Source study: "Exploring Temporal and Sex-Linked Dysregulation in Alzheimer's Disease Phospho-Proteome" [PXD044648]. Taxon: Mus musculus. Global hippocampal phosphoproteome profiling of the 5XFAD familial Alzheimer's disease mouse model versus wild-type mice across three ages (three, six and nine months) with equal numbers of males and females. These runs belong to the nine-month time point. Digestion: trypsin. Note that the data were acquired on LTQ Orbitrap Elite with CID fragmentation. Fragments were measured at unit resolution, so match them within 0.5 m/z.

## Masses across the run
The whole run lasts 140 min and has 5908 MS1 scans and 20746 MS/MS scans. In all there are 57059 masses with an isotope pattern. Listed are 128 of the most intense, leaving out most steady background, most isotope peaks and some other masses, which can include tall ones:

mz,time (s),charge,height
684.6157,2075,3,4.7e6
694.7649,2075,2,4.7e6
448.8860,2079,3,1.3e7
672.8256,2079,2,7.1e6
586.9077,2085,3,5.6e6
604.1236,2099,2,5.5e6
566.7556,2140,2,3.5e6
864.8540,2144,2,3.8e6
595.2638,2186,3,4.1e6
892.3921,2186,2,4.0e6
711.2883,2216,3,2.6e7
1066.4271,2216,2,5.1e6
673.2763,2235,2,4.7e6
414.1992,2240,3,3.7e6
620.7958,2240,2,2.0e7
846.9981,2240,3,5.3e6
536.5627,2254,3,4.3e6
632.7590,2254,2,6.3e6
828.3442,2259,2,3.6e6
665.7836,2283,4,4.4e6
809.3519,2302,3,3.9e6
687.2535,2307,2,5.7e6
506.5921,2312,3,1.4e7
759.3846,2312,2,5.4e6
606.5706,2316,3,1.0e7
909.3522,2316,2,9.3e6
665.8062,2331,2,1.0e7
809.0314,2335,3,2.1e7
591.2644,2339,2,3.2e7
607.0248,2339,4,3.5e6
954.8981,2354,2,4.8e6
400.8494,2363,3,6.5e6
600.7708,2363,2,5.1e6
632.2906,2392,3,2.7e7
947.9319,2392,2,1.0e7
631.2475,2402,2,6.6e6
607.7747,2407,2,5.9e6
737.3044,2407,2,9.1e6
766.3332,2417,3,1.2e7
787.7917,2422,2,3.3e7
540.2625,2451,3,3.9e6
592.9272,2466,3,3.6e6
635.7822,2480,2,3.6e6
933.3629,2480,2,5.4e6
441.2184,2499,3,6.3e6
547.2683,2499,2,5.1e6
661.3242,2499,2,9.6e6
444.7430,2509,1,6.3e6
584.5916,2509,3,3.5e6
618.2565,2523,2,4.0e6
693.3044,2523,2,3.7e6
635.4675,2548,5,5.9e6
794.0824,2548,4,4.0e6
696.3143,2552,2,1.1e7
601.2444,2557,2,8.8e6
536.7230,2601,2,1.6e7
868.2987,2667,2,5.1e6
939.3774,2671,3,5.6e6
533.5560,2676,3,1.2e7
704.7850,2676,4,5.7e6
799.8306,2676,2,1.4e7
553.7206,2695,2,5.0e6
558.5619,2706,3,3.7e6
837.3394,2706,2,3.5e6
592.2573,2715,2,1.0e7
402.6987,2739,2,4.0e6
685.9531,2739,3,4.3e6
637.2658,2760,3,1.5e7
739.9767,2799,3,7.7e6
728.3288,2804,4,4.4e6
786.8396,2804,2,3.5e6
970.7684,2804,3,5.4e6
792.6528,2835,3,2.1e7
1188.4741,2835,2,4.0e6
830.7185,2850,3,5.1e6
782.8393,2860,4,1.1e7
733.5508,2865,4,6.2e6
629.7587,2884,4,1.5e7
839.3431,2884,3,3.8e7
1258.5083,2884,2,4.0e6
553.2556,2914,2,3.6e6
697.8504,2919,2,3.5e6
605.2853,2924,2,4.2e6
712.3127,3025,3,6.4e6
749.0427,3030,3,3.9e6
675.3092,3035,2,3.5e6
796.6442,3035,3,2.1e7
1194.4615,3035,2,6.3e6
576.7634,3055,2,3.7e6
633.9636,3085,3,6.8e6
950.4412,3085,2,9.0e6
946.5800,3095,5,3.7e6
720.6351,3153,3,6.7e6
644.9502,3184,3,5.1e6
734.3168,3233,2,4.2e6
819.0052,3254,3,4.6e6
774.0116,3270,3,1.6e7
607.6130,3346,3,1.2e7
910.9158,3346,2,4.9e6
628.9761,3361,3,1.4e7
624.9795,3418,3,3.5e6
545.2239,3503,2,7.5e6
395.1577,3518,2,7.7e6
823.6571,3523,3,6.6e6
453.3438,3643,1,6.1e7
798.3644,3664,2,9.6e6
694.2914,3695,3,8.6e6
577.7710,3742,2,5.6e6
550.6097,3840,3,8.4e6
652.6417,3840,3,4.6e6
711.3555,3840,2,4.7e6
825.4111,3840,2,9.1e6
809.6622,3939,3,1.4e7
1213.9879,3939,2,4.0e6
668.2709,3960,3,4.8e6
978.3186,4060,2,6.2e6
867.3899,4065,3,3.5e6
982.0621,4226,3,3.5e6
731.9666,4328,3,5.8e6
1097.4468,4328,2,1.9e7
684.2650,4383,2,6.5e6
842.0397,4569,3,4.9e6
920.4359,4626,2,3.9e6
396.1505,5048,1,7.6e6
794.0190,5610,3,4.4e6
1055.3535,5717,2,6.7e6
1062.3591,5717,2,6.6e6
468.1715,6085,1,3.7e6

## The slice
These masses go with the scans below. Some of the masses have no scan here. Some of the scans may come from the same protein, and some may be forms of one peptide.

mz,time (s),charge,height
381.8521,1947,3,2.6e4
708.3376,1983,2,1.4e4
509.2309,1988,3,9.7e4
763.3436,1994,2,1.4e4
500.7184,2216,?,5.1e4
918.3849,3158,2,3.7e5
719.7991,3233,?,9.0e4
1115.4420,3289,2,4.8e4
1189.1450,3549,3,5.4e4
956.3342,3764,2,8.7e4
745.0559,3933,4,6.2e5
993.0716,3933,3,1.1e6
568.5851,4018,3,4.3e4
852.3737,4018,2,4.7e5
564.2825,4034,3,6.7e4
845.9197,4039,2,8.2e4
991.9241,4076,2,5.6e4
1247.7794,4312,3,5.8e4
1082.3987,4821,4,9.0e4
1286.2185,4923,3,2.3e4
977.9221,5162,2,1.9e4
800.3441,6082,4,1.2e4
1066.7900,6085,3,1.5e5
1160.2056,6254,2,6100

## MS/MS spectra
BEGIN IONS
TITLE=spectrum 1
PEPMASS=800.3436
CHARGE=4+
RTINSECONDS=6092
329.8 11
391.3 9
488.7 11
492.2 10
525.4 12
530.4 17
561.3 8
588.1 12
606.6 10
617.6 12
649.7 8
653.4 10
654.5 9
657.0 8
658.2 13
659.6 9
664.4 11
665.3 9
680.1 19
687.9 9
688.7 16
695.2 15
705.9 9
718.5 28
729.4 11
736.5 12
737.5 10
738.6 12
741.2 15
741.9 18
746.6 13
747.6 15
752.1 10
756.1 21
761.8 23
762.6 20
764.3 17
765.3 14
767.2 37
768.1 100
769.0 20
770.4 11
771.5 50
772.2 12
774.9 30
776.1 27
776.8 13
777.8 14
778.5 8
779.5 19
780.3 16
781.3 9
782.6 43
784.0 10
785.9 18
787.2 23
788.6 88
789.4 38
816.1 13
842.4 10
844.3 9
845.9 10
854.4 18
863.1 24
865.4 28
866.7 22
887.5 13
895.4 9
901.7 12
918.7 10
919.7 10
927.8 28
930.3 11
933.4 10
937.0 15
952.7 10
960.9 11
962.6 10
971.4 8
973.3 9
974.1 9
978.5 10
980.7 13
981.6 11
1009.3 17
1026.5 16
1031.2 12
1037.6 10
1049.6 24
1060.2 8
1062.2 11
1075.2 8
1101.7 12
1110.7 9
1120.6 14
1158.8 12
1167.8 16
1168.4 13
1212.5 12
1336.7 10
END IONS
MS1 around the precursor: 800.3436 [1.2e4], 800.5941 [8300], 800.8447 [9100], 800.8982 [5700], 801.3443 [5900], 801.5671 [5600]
Annotation: 530.4 = y4; 718.5 = y6; 865.4 = y7; 978.5 = y8; 1120.6 = y10; 863.1 = y16^2+; 391.3 = b3; 492.2 = b4; 756.1 = b6; 960.9 = b16^2+; 1026.5 = b19-H3PO4^2+; 1049.6 = y9 or y19^2+; 776.1 = precursor-H3PO4^4+
Shortlist:
- VYQTS[Phospho]PTDEDEEDDESSAAALFTSELLR: fairly high
- VYQTSPT[Phospho]DEDEEDDESSAAALFTSELLR: very low
The peaks do not settle the modification site.

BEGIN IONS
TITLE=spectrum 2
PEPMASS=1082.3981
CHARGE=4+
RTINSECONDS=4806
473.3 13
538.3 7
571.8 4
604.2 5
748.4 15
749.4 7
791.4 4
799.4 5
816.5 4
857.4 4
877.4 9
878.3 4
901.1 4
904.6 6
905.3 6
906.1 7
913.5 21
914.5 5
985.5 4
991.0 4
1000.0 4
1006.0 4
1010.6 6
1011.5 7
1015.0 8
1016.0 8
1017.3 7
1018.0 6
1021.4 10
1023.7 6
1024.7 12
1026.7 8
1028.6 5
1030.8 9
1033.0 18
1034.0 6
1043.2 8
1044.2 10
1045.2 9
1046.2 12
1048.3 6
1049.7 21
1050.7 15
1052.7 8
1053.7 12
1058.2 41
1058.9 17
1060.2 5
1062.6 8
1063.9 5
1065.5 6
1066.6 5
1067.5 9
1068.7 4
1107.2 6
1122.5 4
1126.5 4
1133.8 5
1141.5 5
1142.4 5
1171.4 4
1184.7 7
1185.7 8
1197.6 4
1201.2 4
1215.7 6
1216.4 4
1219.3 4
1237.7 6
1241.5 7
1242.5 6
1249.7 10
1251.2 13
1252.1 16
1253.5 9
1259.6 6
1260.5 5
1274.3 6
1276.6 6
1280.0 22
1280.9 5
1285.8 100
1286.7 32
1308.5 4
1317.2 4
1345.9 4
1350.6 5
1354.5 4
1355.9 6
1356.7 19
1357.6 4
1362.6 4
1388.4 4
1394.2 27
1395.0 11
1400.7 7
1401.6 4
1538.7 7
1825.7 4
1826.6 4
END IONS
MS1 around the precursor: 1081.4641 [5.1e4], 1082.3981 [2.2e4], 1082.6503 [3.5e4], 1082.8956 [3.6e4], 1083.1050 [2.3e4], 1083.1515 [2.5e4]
Annotation: 473.3 = y4; 748.4 = y6; 877.4 = y7; 1259.6 = y22^2+; 1285.8 = b34^3+; 1058.9 = b19-H2O^2+; 1394.2 = y37^3+ or b37^3+; 1058.2 = precursor-H3PO4^4+; 749.4 = y6 isotope
Shortlist:
- FSEMMDHMGGDEDVDLPEVDGADDDSQDS[Phospho]DDEKM[Oxidation]PDLE: low
- FSEMMDHM[Oxidation]GGDEDVDLPEVDGADDDSQDS[Phospho]DDEKMPDLE: very low
- FSEMMDHM[Oxidation]GGDEDVDLPEVDGADDDS[Phospho]QDSDDEKMPDLE: very low
The peaks do not settle the modification site.

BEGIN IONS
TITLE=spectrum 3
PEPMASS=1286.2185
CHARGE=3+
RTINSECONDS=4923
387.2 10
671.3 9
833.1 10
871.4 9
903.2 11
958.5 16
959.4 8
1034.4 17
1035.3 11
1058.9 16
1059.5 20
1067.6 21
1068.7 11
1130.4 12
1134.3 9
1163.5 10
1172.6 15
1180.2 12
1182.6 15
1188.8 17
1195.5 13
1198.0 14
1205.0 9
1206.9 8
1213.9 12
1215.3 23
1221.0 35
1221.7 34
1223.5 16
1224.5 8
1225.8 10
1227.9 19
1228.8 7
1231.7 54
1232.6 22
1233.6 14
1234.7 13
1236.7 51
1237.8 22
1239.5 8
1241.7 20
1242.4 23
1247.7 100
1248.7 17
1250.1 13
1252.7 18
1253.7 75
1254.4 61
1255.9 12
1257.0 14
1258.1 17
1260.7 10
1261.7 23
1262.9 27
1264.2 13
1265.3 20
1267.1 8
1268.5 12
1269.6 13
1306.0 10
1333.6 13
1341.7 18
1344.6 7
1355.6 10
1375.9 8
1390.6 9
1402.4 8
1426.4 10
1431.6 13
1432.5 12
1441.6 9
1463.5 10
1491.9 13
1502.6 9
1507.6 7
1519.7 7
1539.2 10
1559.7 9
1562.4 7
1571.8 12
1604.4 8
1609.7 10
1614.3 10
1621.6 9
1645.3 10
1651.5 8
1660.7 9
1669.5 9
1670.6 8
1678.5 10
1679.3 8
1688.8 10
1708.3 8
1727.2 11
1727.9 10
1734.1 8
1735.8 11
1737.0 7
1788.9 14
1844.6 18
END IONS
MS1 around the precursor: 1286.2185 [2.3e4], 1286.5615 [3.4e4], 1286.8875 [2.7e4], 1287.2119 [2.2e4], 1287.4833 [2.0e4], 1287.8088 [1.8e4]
Annotation: 387.2 = y3; 671.3 = y6; 871.4 = y8; 958.5 = y9; 1059.5 = y10; 1130.4 = y11; 1231.7 = y12; 1344.6 = y13; 1431.6 = y14; 1559.7 = y15; 1067.6 = y20^2+; 1257.0 = b22^2+; 1507.6 = y28-H3PO4^2+; 1426.4 = b13-NH3; 1390.6 = b25-H2O^2+; 1253.7 = precursor-H3PO4^3+; 959.4 = y9 isotope; 1232.6 = y12 isotope; 1432.5 = y14 isotope
Shortlist:
- QEKSSDASSES[Phospho]VQT[Phospho]VSQMEVQSLTATSEAANVPDR: very low
- QEKSSDASSES[Phospho]VQTVS[Phospho]QMEVQSLTATSEAANVPDR: very low
- QEKS[Phospho]SDAS[Phospho]SESVQTVSQMEVQSLTATSEAANVPDR: very low
- QEKS[Phospho]S[Phospho]DASSESVQTVSQMEVQSLTATSEAANVPDR: very low
The peaks do not settle the modification site.

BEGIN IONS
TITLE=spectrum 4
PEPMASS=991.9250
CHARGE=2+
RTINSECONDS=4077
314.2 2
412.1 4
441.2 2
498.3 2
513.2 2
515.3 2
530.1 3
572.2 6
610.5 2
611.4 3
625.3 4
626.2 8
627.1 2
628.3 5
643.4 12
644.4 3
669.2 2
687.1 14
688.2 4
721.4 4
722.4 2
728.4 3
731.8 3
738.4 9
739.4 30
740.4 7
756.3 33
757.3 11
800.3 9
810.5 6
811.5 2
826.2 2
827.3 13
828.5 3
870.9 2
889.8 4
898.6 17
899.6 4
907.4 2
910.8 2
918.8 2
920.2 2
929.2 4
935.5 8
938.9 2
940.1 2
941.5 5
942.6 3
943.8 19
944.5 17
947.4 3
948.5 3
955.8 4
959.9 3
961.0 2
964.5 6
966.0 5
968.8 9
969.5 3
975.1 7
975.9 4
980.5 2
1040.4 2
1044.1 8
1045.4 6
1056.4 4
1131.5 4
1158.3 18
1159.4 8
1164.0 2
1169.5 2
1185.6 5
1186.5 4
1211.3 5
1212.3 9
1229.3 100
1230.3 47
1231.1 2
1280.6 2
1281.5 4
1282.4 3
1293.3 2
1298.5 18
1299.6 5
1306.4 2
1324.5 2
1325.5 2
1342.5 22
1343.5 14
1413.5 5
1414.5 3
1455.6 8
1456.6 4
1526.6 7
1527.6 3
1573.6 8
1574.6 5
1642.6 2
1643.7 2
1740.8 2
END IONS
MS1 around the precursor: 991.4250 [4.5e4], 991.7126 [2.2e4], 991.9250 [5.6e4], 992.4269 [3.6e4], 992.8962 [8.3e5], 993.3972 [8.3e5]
Annotation: 1040.4 = y9; 1298.5 = y11; 827.3 = y14^2+; 870.9 = y15^2+; 1056.4 = b9; 1280.6 = y11-H2O; 1281.5 = y11-NH3; 1282.4 = y11-NH3 isotope; 1299.6 = y11 isotope
Shortlist:
- [Gln->pyro-Glu]-QMSEPEEELVTSTT[Phospho]PNK: medium
- [Gln->pyro-Glu]-QMSEPEEELVTST[Phospho]TPNK: very low
- [Gln->pyro-Glu]-QMSEPEEELVTS[Phospho]TTPNK: very low
The peaks do not settle the modification site.

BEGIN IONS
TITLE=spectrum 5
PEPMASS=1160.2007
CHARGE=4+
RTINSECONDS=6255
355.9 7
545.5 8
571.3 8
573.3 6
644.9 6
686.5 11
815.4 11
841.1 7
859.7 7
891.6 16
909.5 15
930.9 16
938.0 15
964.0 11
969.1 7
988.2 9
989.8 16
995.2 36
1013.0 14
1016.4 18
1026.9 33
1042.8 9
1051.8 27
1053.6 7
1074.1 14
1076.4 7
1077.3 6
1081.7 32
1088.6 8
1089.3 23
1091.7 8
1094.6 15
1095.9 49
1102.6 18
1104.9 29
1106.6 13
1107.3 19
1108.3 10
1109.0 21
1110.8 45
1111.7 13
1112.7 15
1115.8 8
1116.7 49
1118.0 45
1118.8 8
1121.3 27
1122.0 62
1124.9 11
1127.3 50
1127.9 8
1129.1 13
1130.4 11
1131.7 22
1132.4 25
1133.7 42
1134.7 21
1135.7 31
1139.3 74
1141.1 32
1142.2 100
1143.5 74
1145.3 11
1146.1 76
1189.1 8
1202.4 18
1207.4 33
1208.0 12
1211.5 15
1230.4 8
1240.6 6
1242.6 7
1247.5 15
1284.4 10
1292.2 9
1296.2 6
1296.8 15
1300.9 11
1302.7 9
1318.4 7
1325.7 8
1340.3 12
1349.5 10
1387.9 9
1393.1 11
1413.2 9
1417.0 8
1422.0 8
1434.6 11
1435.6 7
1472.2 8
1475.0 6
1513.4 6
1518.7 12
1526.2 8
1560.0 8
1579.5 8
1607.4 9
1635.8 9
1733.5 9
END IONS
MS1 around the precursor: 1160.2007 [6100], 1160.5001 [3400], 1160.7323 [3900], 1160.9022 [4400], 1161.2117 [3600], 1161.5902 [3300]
Annotation: none
Shortlist: unidentified

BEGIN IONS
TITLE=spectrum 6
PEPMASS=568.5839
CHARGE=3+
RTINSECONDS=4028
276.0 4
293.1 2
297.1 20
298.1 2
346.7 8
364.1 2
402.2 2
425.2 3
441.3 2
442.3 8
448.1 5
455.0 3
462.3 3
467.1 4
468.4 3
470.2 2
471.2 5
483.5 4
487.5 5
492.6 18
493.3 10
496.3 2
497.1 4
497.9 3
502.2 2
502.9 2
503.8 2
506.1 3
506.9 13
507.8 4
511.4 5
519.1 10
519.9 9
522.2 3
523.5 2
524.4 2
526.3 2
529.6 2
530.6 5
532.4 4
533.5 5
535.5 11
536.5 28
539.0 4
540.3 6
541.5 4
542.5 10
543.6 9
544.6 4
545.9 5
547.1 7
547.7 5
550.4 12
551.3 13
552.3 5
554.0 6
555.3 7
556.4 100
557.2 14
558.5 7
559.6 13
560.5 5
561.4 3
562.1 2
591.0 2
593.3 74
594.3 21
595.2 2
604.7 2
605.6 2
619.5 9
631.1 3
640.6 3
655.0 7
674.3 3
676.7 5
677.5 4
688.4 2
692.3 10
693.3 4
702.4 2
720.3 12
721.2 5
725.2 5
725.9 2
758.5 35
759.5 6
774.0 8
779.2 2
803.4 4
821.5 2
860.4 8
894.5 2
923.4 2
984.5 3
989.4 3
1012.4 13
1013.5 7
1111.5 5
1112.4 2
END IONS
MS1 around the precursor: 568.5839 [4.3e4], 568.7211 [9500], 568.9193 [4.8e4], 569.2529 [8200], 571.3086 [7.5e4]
Annotation: 425.2 = y3; 593.3 = y5; 297.1 = y5^2+; 692.3 = y6; 346.7 = y6^2+; 821.5 = y7; 984.5 = y8; 492.6 = y8^2+; 542.5 = y9^2+; 619.5 = y11^2+; 758.5 = y13^2+; 467.1 = b4; 720.3 = b7; 442.3 = b8^2+; 1012.4 = b9; 506.9 = b9^2+; 1111.5 = b10; 556.4 = b10^2+; 594.3 = y5 isotope; 693.3 = y6 isotope; 721.2 = b7 isotope; 1013.5 = b9 isotope; 1112.4 = b10 isotope
Shortlist:
- GMYDGPVYEVPAT[Phospho]PK: high

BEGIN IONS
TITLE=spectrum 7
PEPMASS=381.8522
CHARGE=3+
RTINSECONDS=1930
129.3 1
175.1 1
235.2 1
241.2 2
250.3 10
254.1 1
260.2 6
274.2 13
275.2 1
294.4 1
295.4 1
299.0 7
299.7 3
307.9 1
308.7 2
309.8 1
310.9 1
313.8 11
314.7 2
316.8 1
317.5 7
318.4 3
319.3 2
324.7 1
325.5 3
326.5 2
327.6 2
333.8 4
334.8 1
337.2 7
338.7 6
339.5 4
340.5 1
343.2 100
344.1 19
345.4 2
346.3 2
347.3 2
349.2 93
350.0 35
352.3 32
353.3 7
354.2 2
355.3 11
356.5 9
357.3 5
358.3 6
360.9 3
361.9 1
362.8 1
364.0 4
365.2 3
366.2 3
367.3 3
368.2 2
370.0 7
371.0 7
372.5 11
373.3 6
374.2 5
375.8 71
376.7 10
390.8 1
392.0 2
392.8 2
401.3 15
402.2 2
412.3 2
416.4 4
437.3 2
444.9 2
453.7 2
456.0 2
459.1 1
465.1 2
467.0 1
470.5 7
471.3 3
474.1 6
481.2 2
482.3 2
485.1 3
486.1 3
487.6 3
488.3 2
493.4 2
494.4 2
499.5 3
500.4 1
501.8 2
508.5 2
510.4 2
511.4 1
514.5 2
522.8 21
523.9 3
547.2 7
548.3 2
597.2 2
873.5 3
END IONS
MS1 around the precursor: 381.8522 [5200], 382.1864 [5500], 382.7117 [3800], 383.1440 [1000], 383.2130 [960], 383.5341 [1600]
Annotation: 343.2 = y3; 597.2 = y5; 416.4 = y7^2+; 522.8 = y9^2+; 547.2 = b5; 274.2 = b5^2+; 401.3 = b7^2+; 250.3 = y5-H3PO4^2+; 352.3 = b7-H3PO4^2+; 349.2 = precursor-H3PO4^3+; 375.8 = precursor-H2O^3+; 548.3 = b5 isotope
Shortlist:
- VGRPHSS[Phospho]PAR: fairly high
- VGRPHS[Phospho]SPAR: very low
The peaks do not settle the modification site.

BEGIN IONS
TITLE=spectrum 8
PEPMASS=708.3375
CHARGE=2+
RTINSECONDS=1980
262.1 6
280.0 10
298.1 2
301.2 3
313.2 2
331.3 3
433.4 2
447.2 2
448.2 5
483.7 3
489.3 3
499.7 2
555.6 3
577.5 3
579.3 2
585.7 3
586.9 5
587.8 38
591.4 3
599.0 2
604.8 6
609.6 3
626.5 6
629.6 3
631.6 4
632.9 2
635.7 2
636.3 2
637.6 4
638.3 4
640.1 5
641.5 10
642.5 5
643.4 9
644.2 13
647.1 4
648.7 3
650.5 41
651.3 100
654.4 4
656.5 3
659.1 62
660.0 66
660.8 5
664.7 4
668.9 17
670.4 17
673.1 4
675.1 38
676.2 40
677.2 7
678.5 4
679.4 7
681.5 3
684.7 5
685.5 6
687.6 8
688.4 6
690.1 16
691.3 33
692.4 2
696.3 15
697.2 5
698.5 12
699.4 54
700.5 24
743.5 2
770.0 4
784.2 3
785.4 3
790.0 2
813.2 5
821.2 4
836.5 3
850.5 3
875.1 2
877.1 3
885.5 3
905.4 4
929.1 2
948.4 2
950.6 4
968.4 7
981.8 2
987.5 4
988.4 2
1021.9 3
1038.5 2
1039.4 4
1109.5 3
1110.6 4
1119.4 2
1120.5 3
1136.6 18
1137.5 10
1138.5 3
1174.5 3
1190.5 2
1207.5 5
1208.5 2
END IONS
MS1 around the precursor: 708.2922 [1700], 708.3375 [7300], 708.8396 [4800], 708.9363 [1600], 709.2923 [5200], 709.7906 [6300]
Annotation: 331.3 = y3; 968.4 = y9; 1039.4 = y10; 1136.6 = y11; 1207.5 = y12; 280.0 = b3; 448.2 = b5; 313.2 = y3-H2O; 696.3 = y6-NH3; 1038.5 = y11-H3PO4; 1109.5 = y12-H3PO4; 1190.5 = y12-NH3; 262.1 = b3-H2O; 987.5 = b11-H3PO4; 659.1 = precursor-H3PO4^2+; 699.4 = precursor-H2O^2+; 697.2 = y6-NH3 isotope; 988.4 = b11-H3PO4 isotope; 1137.5 = y11 isotope; 1208.5 = y12 isotope
Shortlist:
- HAAPAPSAKSS[Phospho]PSK: very low
- HAAPAPSAKS[Phospho]SPSK: very low
- HAAPAPS[Phospho]AKSSPSK: very low
The peaks do not settle the modification site.

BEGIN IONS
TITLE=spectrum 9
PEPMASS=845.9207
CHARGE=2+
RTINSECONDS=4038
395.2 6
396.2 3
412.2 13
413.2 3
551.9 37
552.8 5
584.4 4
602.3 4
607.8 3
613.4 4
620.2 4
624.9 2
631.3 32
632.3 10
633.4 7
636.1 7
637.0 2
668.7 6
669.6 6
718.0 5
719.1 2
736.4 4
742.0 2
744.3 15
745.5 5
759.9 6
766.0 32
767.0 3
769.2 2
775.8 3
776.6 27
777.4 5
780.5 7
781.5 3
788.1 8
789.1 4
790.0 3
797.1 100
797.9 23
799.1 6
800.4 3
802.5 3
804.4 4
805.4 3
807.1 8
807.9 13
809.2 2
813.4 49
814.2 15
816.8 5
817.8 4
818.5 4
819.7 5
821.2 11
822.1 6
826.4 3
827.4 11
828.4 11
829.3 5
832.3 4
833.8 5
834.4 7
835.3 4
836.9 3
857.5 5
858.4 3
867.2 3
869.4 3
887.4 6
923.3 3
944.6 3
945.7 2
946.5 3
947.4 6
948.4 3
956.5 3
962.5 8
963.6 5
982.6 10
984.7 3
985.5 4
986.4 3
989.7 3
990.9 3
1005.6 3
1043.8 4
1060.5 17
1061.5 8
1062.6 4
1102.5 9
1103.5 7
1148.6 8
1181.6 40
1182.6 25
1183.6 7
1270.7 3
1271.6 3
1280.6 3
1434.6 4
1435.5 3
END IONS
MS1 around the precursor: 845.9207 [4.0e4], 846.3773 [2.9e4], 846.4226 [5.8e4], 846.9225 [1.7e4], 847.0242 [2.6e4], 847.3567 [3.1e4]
Annotation: 631.3 = y5; 744.3 = y6; 857.5 = y7; 956.5 = y8; 1181.6 = y10; 1280.6 = y11; 834.4 = b7; 947.4 = b8; 1060.5 = b9; 412.2 = b4-H3PO4; 736.4 = b7-H3PO4; 962.5 = b9-H3PO4; 797.1 = precursor-H3PO4^2+; 413.2 = b4-H3PO4 isotope; 632.3 = y5 isotope; 745.5 = y6 isotope; 835.3 = b7 isotope; 858.4 = y7 isotope; 948.4 = b8 isotope; 963.6 = b9-H3PO4 isotope; 1061.5 = b9 isotope; 1182.6 = y10 isotope
Shortlist:
- KDS[Phospho]VPQVLLPEEEK: high

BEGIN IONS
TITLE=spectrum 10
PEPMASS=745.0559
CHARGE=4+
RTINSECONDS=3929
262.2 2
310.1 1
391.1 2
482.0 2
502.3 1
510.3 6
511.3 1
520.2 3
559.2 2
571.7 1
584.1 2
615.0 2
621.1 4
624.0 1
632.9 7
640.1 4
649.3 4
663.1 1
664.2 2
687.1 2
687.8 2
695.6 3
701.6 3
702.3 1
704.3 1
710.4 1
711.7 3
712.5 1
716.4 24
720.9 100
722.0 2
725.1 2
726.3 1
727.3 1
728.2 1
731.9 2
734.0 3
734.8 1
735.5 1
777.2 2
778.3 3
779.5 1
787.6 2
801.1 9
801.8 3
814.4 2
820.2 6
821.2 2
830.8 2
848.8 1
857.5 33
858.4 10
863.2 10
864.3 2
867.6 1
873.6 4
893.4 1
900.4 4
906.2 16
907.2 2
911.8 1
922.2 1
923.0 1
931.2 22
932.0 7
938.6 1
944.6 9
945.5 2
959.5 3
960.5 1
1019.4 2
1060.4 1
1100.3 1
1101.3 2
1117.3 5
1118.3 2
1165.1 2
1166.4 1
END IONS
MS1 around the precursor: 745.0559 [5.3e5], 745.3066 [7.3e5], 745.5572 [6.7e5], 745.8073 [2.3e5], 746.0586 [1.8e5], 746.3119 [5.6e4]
Annotation: 520.2 = y4; 649.3 = y5; 778.3 = y6; 1117.3 = y9; 632.9 = y10^2+; 801.1 = b15^2+; 857.5 = b16^2+; 931.2 = b17^2+; 959.5 = b18^2+; 1165.1 = b21^2+; 863.2 = b23^3+; 906.2 = b24^3+; 510.3 = y9-H3PO4^2+; 873.6 = b24-H3PO4^3+; 944.6 = b25^3+ or y25-H2O^3+; 720.9 = precursor-H3PO4^4+; 779.5 = y6 isotope; 1118.3 = y9 isotope
Shortlist:
- KGATPAEDDEDKDIDLFGS[Phospho]DEEEEDK: high

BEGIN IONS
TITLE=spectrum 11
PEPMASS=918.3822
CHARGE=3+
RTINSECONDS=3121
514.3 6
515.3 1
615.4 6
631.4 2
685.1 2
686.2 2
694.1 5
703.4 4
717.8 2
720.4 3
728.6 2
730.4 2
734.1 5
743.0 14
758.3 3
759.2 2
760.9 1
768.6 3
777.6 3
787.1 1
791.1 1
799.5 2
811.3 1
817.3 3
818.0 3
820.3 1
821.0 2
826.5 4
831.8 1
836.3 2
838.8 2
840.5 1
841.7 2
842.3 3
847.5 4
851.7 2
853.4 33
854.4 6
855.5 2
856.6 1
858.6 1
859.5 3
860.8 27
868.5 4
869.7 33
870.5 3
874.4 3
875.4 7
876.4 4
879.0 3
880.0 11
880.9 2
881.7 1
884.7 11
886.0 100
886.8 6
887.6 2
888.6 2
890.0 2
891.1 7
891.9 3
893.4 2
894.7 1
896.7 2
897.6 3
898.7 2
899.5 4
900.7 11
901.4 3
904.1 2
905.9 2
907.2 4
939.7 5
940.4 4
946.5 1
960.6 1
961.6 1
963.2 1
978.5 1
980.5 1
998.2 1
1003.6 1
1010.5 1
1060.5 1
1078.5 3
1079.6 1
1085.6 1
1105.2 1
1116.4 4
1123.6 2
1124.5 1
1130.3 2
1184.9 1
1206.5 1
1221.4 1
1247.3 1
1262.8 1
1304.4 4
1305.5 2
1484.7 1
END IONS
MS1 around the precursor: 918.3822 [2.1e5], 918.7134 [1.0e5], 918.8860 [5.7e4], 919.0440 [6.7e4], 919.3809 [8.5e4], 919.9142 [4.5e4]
Annotation: 875.4 = b7; 897.6 = b15^2+; 842.3 = y16-H3PO4^2+; 869.7 = y23^3+ or b23^3+; 886.0 = precursor-H3PO4^3+; 876.4 = b7 isotope
Shortlist:
- FIDKDQQPS[Phospho]GS[Phospho]EGEDDDAEAALKK: low

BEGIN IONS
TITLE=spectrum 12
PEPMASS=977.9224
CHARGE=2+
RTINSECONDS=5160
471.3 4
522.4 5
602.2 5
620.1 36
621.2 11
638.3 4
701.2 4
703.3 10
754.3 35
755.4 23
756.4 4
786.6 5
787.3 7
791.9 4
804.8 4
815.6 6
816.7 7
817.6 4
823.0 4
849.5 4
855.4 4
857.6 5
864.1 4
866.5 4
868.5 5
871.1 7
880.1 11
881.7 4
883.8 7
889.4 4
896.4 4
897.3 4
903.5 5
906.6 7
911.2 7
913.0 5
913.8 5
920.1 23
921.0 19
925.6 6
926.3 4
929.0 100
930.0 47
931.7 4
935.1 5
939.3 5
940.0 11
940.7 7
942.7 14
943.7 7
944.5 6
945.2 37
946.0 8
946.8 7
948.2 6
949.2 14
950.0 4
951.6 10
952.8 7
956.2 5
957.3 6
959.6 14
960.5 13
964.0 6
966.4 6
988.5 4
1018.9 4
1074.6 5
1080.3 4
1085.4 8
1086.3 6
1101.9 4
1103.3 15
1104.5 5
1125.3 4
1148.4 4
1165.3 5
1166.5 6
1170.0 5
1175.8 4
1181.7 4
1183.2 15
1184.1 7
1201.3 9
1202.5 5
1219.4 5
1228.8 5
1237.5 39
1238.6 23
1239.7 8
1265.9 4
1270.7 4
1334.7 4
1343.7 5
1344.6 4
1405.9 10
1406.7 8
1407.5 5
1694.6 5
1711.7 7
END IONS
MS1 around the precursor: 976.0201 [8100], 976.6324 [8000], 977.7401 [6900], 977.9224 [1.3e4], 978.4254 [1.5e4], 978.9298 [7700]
Annotation: 471.3 = y4; 754.3 = y6; 1237.5 = y11; 1405.9 = y13; 703.3 = y13^2+; 1201.3 = b12; 1711.7 = b16; 620.1 = b7-H3PO4; 889.4 = b10-H3PO4; 1103.3 = b12-H3PO4; 1183.2 = b12-H2O; 1694.6 = b16-NH3; 929.0 = precursor-H3PO4^2+; 621.2 = b7-H3PO4 isotope; 1104.5 = b12-H3PO4 isotope; 1184.1 = b12-H2O isotope; 1238.6 = y11 isotope; 1406.7 = y13 isotope
Shortlist:
- S[Phospho]GSAS[Phospho]PAPGDTLPWNLPK: medium
- S[Phospho]GS[Phospho]ASPAPGDTLPWNLPK: very low
- SGS[Phospho]AS[Phospho]PAPGDTLPWNLPK: very low
The peaks do not settle the modification site.

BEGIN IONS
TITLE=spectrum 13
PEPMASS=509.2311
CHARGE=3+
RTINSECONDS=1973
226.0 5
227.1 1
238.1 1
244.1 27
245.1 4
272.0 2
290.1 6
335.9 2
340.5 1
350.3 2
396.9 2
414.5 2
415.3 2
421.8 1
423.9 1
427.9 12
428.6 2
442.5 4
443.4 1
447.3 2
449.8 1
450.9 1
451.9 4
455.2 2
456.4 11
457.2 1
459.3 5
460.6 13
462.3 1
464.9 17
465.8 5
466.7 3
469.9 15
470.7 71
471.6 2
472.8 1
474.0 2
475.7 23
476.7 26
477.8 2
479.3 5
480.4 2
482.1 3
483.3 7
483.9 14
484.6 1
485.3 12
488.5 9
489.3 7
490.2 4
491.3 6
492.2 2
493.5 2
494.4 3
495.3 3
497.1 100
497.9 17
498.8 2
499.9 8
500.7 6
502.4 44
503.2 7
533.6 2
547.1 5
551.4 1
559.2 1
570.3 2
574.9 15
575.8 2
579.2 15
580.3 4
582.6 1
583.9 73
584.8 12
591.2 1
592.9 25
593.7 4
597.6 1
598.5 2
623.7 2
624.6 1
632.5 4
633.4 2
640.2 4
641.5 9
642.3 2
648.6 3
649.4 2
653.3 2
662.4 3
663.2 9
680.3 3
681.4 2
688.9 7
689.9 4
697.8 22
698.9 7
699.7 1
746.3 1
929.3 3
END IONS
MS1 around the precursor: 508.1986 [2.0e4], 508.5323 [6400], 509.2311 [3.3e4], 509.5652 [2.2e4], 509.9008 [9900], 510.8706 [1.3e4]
Annotation: 244.1 = y2; 482.1 = y4; 579.2 = y5; 680.3 = y6; 469.9 = y8^2+; 663.2 = y6-NH3; 592.9 = b11-H3PO4^2+; 427.9 = y11^3+ or b12-H3PO4^3+; 641.5 = y11^2+ or b12-H3PO4^2+; 476.7 = precursor-H3PO4^3+; 580.3 = y5 isotope
Shortlist:
- EDSKKEETPGT[Phospho]PK: high

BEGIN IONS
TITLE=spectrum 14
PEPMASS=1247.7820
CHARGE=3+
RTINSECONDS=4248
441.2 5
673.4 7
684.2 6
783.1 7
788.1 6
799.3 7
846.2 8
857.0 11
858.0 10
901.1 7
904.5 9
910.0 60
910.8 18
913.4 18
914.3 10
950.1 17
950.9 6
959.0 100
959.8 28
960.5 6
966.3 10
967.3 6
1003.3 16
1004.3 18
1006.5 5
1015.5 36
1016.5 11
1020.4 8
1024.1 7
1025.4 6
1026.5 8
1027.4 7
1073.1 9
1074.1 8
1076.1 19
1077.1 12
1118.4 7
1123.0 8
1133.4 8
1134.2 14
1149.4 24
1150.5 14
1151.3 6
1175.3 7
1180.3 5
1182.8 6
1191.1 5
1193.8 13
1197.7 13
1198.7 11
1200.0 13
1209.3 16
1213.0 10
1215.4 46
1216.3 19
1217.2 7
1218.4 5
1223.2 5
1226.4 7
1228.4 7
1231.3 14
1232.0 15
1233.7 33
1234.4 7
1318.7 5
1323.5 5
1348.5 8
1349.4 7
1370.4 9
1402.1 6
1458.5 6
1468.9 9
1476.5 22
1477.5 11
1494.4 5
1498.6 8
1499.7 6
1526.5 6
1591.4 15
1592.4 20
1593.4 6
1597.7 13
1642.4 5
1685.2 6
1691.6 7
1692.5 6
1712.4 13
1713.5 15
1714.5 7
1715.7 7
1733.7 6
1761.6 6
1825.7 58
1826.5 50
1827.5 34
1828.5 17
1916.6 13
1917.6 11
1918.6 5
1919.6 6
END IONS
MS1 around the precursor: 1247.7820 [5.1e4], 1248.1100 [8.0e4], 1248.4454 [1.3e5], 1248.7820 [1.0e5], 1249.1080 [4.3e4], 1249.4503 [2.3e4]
Annotation: 788.1 = y6; 1003.3 = y8; 1118.4 = y9; 1348.5 = y11; 1476.5 = y13; 1591.4 = y14; 1916.6 = y17; 959.0 = y17^2+; 1015.5 = y18^2+; 1073.1 = y19^2+; 1025.4 = b8; 1498.6 = b13; 1597.7 = b14; 799.3 = b14^2+; 1712.4 = b15; 857.0 = b15^2+; 1825.7 = b16; 913.4 = b16^2+; 1026.5 = b18^2+; 1076.1 = b19^2+; 1133.4 = b20^2+; 1197.7 = b22^2+; 1370.4 = b25^2+; 1733.7 = b31^2+; 1020.4 = y9-H3PO4; 1458.5 = y13-H2O; 950.1 = y17-H2O^2+; 1006.5 = y18-H2O^2+; 1024.1 = y19-H3PO4^2+; 904.5 = b16-H2O^2+; 910.0 = y17-H3PO4^2+ or y16^2+; 1215.4 = precursor-H3PO4^3+; 1349.4 = y11 isotope; 1499.7 = b13 isotope; 1713.5 = b15 isotope; 1826.5 = b16 isotope; 1917.6 = y17 isotope
Shortlist:
- FSEMM[Oxidation]DHMGGDEDVDLPEVDGADDDSQDS[Phospho]DDEK: very low
- FSEM[Oxidation]MDHMGGDEDVDLPEVDGADDDSQDS[Phospho]DDEK: very low
- FSEMMDHM[Oxidation]GGDEDVDLPEVDGADDDSQDS[Phospho]DDEK: very low
The peaks do not settle the modification site.

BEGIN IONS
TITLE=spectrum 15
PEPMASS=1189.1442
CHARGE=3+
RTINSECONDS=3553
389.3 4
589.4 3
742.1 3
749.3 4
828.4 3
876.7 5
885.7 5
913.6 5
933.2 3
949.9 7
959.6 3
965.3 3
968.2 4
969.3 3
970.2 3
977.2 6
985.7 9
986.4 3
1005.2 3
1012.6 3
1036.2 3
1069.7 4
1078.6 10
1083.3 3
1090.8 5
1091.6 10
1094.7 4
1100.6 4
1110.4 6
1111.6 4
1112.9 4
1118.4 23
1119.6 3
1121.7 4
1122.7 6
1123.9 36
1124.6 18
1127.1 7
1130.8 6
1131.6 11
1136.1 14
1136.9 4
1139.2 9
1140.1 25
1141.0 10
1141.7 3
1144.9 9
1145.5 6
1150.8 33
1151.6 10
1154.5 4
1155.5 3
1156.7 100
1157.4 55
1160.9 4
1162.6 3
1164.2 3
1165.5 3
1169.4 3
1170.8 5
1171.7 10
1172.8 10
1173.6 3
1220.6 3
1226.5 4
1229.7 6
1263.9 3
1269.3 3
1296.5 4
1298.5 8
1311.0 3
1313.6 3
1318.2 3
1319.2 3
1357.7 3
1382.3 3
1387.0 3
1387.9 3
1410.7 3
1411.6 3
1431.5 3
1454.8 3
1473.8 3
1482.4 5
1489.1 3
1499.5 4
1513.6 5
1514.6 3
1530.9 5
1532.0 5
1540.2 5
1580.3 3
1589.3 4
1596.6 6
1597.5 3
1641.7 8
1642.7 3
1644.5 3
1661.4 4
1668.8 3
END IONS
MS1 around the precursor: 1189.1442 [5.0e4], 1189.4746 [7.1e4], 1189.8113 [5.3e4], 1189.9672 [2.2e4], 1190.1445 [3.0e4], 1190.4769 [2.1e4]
Annotation: 389.3 = y3; 589.4 = y5; 1596.6 = y14; 1313.6 = b12; 1513.6 = b14; 949.9 = b17^2+; 985.7 = b18^2+; 1078.6 = b20^2+; 1136.1 = b21^2+; 1489.1 = b27^2+; 1589.3 = b29^2+; 1091.6 = y9-H2O; 1110.4 = y10-H3PO4; 1661.4 = b31-H3PO4^2+; 1118.4 = y20-NH3^2+ or y20-H2O^2+; 1156.7 = precursor-H3PO4^3+; 1111.6 = y10-H3PO4 isotope; 1514.6 = b14 isotope; 1597.5 = y14 isotope
Shortlist:
- GQDNQDSSHQESSLQQEAGEDSVS[Phospho]S[Phospho]GETVELK: low
- GQDNQDSSHQESSLQQEAGEDS[Phospho]VSS[Phospho]GETVELK: very low
- GQDNQDSSHQESSLQQEAGEDS[Phospho]VS[Phospho]SGETVELK: very low
The peaks do not settle the modification site.

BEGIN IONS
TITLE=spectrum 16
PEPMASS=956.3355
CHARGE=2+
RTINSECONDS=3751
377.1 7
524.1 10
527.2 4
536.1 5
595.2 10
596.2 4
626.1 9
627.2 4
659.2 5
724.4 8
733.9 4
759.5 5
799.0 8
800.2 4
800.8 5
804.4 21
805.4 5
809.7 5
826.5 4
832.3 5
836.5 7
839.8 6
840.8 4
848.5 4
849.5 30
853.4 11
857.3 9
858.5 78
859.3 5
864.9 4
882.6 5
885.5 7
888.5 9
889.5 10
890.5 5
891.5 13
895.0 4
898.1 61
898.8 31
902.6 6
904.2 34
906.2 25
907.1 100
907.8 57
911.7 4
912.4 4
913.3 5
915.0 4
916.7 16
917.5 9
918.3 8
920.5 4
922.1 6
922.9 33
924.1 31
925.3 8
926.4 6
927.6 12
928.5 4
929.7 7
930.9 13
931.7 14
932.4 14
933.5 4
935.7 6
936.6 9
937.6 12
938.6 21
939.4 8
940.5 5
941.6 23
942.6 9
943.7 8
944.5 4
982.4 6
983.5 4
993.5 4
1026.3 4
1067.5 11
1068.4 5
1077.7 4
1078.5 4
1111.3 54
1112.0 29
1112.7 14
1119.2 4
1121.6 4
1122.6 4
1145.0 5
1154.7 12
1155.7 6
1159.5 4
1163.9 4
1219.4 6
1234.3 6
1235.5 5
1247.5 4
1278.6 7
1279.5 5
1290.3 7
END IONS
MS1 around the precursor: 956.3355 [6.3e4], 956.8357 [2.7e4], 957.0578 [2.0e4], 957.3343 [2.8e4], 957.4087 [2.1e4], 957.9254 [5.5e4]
Annotation: 524.1 = y4; 595.2 = y5; 724.4 = y6; 853.4 = y7; 982.4 = y8; 1111.3 = y9; 1278.6 = y10; 857.3 = y13^2+; 536.1 = b5-H3PO4; 832.3 = b7-H3PO4; 1219.4 = b10-H3PO4; 1290.3 = b11-H3PO4; 907.1 = precursor-H3PO4^2+; 596.2 = y5 isotope; 983.5 = y8 isotope; 1279.5 = y10 isotope
Shortlist:
- VVS[Phospho]S[Phospho]TS[Phospho]EEEEAFTEK: medium
- VVS[Phospho]ST[Phospho]S[Phospho]EEEEAFTEK: very low
- VVSS[Phospho]T[Phospho]S[Phospho]EEEEAFTEK: very low
The peaks do not settle the modification site.

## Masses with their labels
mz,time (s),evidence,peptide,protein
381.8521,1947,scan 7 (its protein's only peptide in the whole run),VGRPHSS[Phospho]PAR (site uncertain),Tcp11l1 (rests on one peptide)
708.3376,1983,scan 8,HAAPAPSAKSS[Phospho]PSK (site uncertain),Crmp1
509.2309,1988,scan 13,EDSKKEETPGT[Phospho]PK,Sec62
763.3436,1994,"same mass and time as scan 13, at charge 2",EDSKKEETPGT[Phospho]PK,Sec62
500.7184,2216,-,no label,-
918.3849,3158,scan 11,FIDKDQQPS[Phospho]GS[Phospho]EGEDDDAEAALKK (uncertain),"Thumpd1, if the peptide is right"
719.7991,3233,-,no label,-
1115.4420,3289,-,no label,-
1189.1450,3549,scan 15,GQDNQDSSHQESSLQQEAGEDSVS[Phospho]S[Phospho]GETVELK (site uncertain),Oxr1
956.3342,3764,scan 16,VVS[Phospho]S[Phospho]TS[Phospho]EEEEAFTEK (site uncertain),Oxr1
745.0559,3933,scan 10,KGATPAEDDEDKDIDLFGS[Phospho]DEEEEDK,Eef1d
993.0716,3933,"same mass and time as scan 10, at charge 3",KGATPAEDDEDKDIDLFGS[Phospho]DEEEEDK,Eef1d
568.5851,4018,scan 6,GMYDGPVYEVPAT[Phospho]PK,Crmp1
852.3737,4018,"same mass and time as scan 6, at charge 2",GMYDGPVYEVPAT[Phospho]PK,Crmp1
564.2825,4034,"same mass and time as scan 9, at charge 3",KDS[Phospho]VPQVLLPEEEK,Arhgef6
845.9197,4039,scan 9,KDS[Phospho]VPQVLLPEEEK,Arhgef6
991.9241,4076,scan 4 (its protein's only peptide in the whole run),[Gln->pyro-Glu]-QMSEPEEELVTSTT[Phospho]PNK (site uncertain),Spesp1 (rests on one peptide)
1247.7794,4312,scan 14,FSEMM[Oxidation]DHMGGDEDVDLPEVDGADDDSQDS[Phospho]DDEK (site uncertain),Ptges3
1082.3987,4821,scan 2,FSEMMDHMGGDEDVDLPEVDGADDDSQDS[Phospho]DDEKM[Oxidation]PDLE (uncertain),"Ptges3, if the peptide is right"
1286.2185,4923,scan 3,QEKSSDASSES[Phospho]VQT[Phospho]VSQMEVQSLTATSEAANVPDR (only a guess),"Oxr1, if the peptide is right"
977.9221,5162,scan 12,S[Phospho]GSAS[Phospho]PAPGDTLPWNLPK (site uncertain),Dst (or a close relative)
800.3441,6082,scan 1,VYQTS[Phospho]PTDEDEEDDESSAAALFTSELLR (site uncertain),Tnik
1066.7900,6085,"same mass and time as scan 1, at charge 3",VYQTS[Phospho]PTDEDEEDDESSAAALFTSELLR (site uncertain),Tnik
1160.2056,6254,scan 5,no label,-

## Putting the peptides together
- Scans 6 and 8: 2 peptides of Dihydropyrimidinase-related protein 1 (Crmp1, P97427). These scans cover residues 497-525 of its 572 residues.
- Scans 15 and 16: 2 peptides of Oxidation resistance protein 1 (Oxr1, Q4KMM3). These scans cover residues 199-213 and 439-470 of its 866 residues. Scan 3 may belong here too.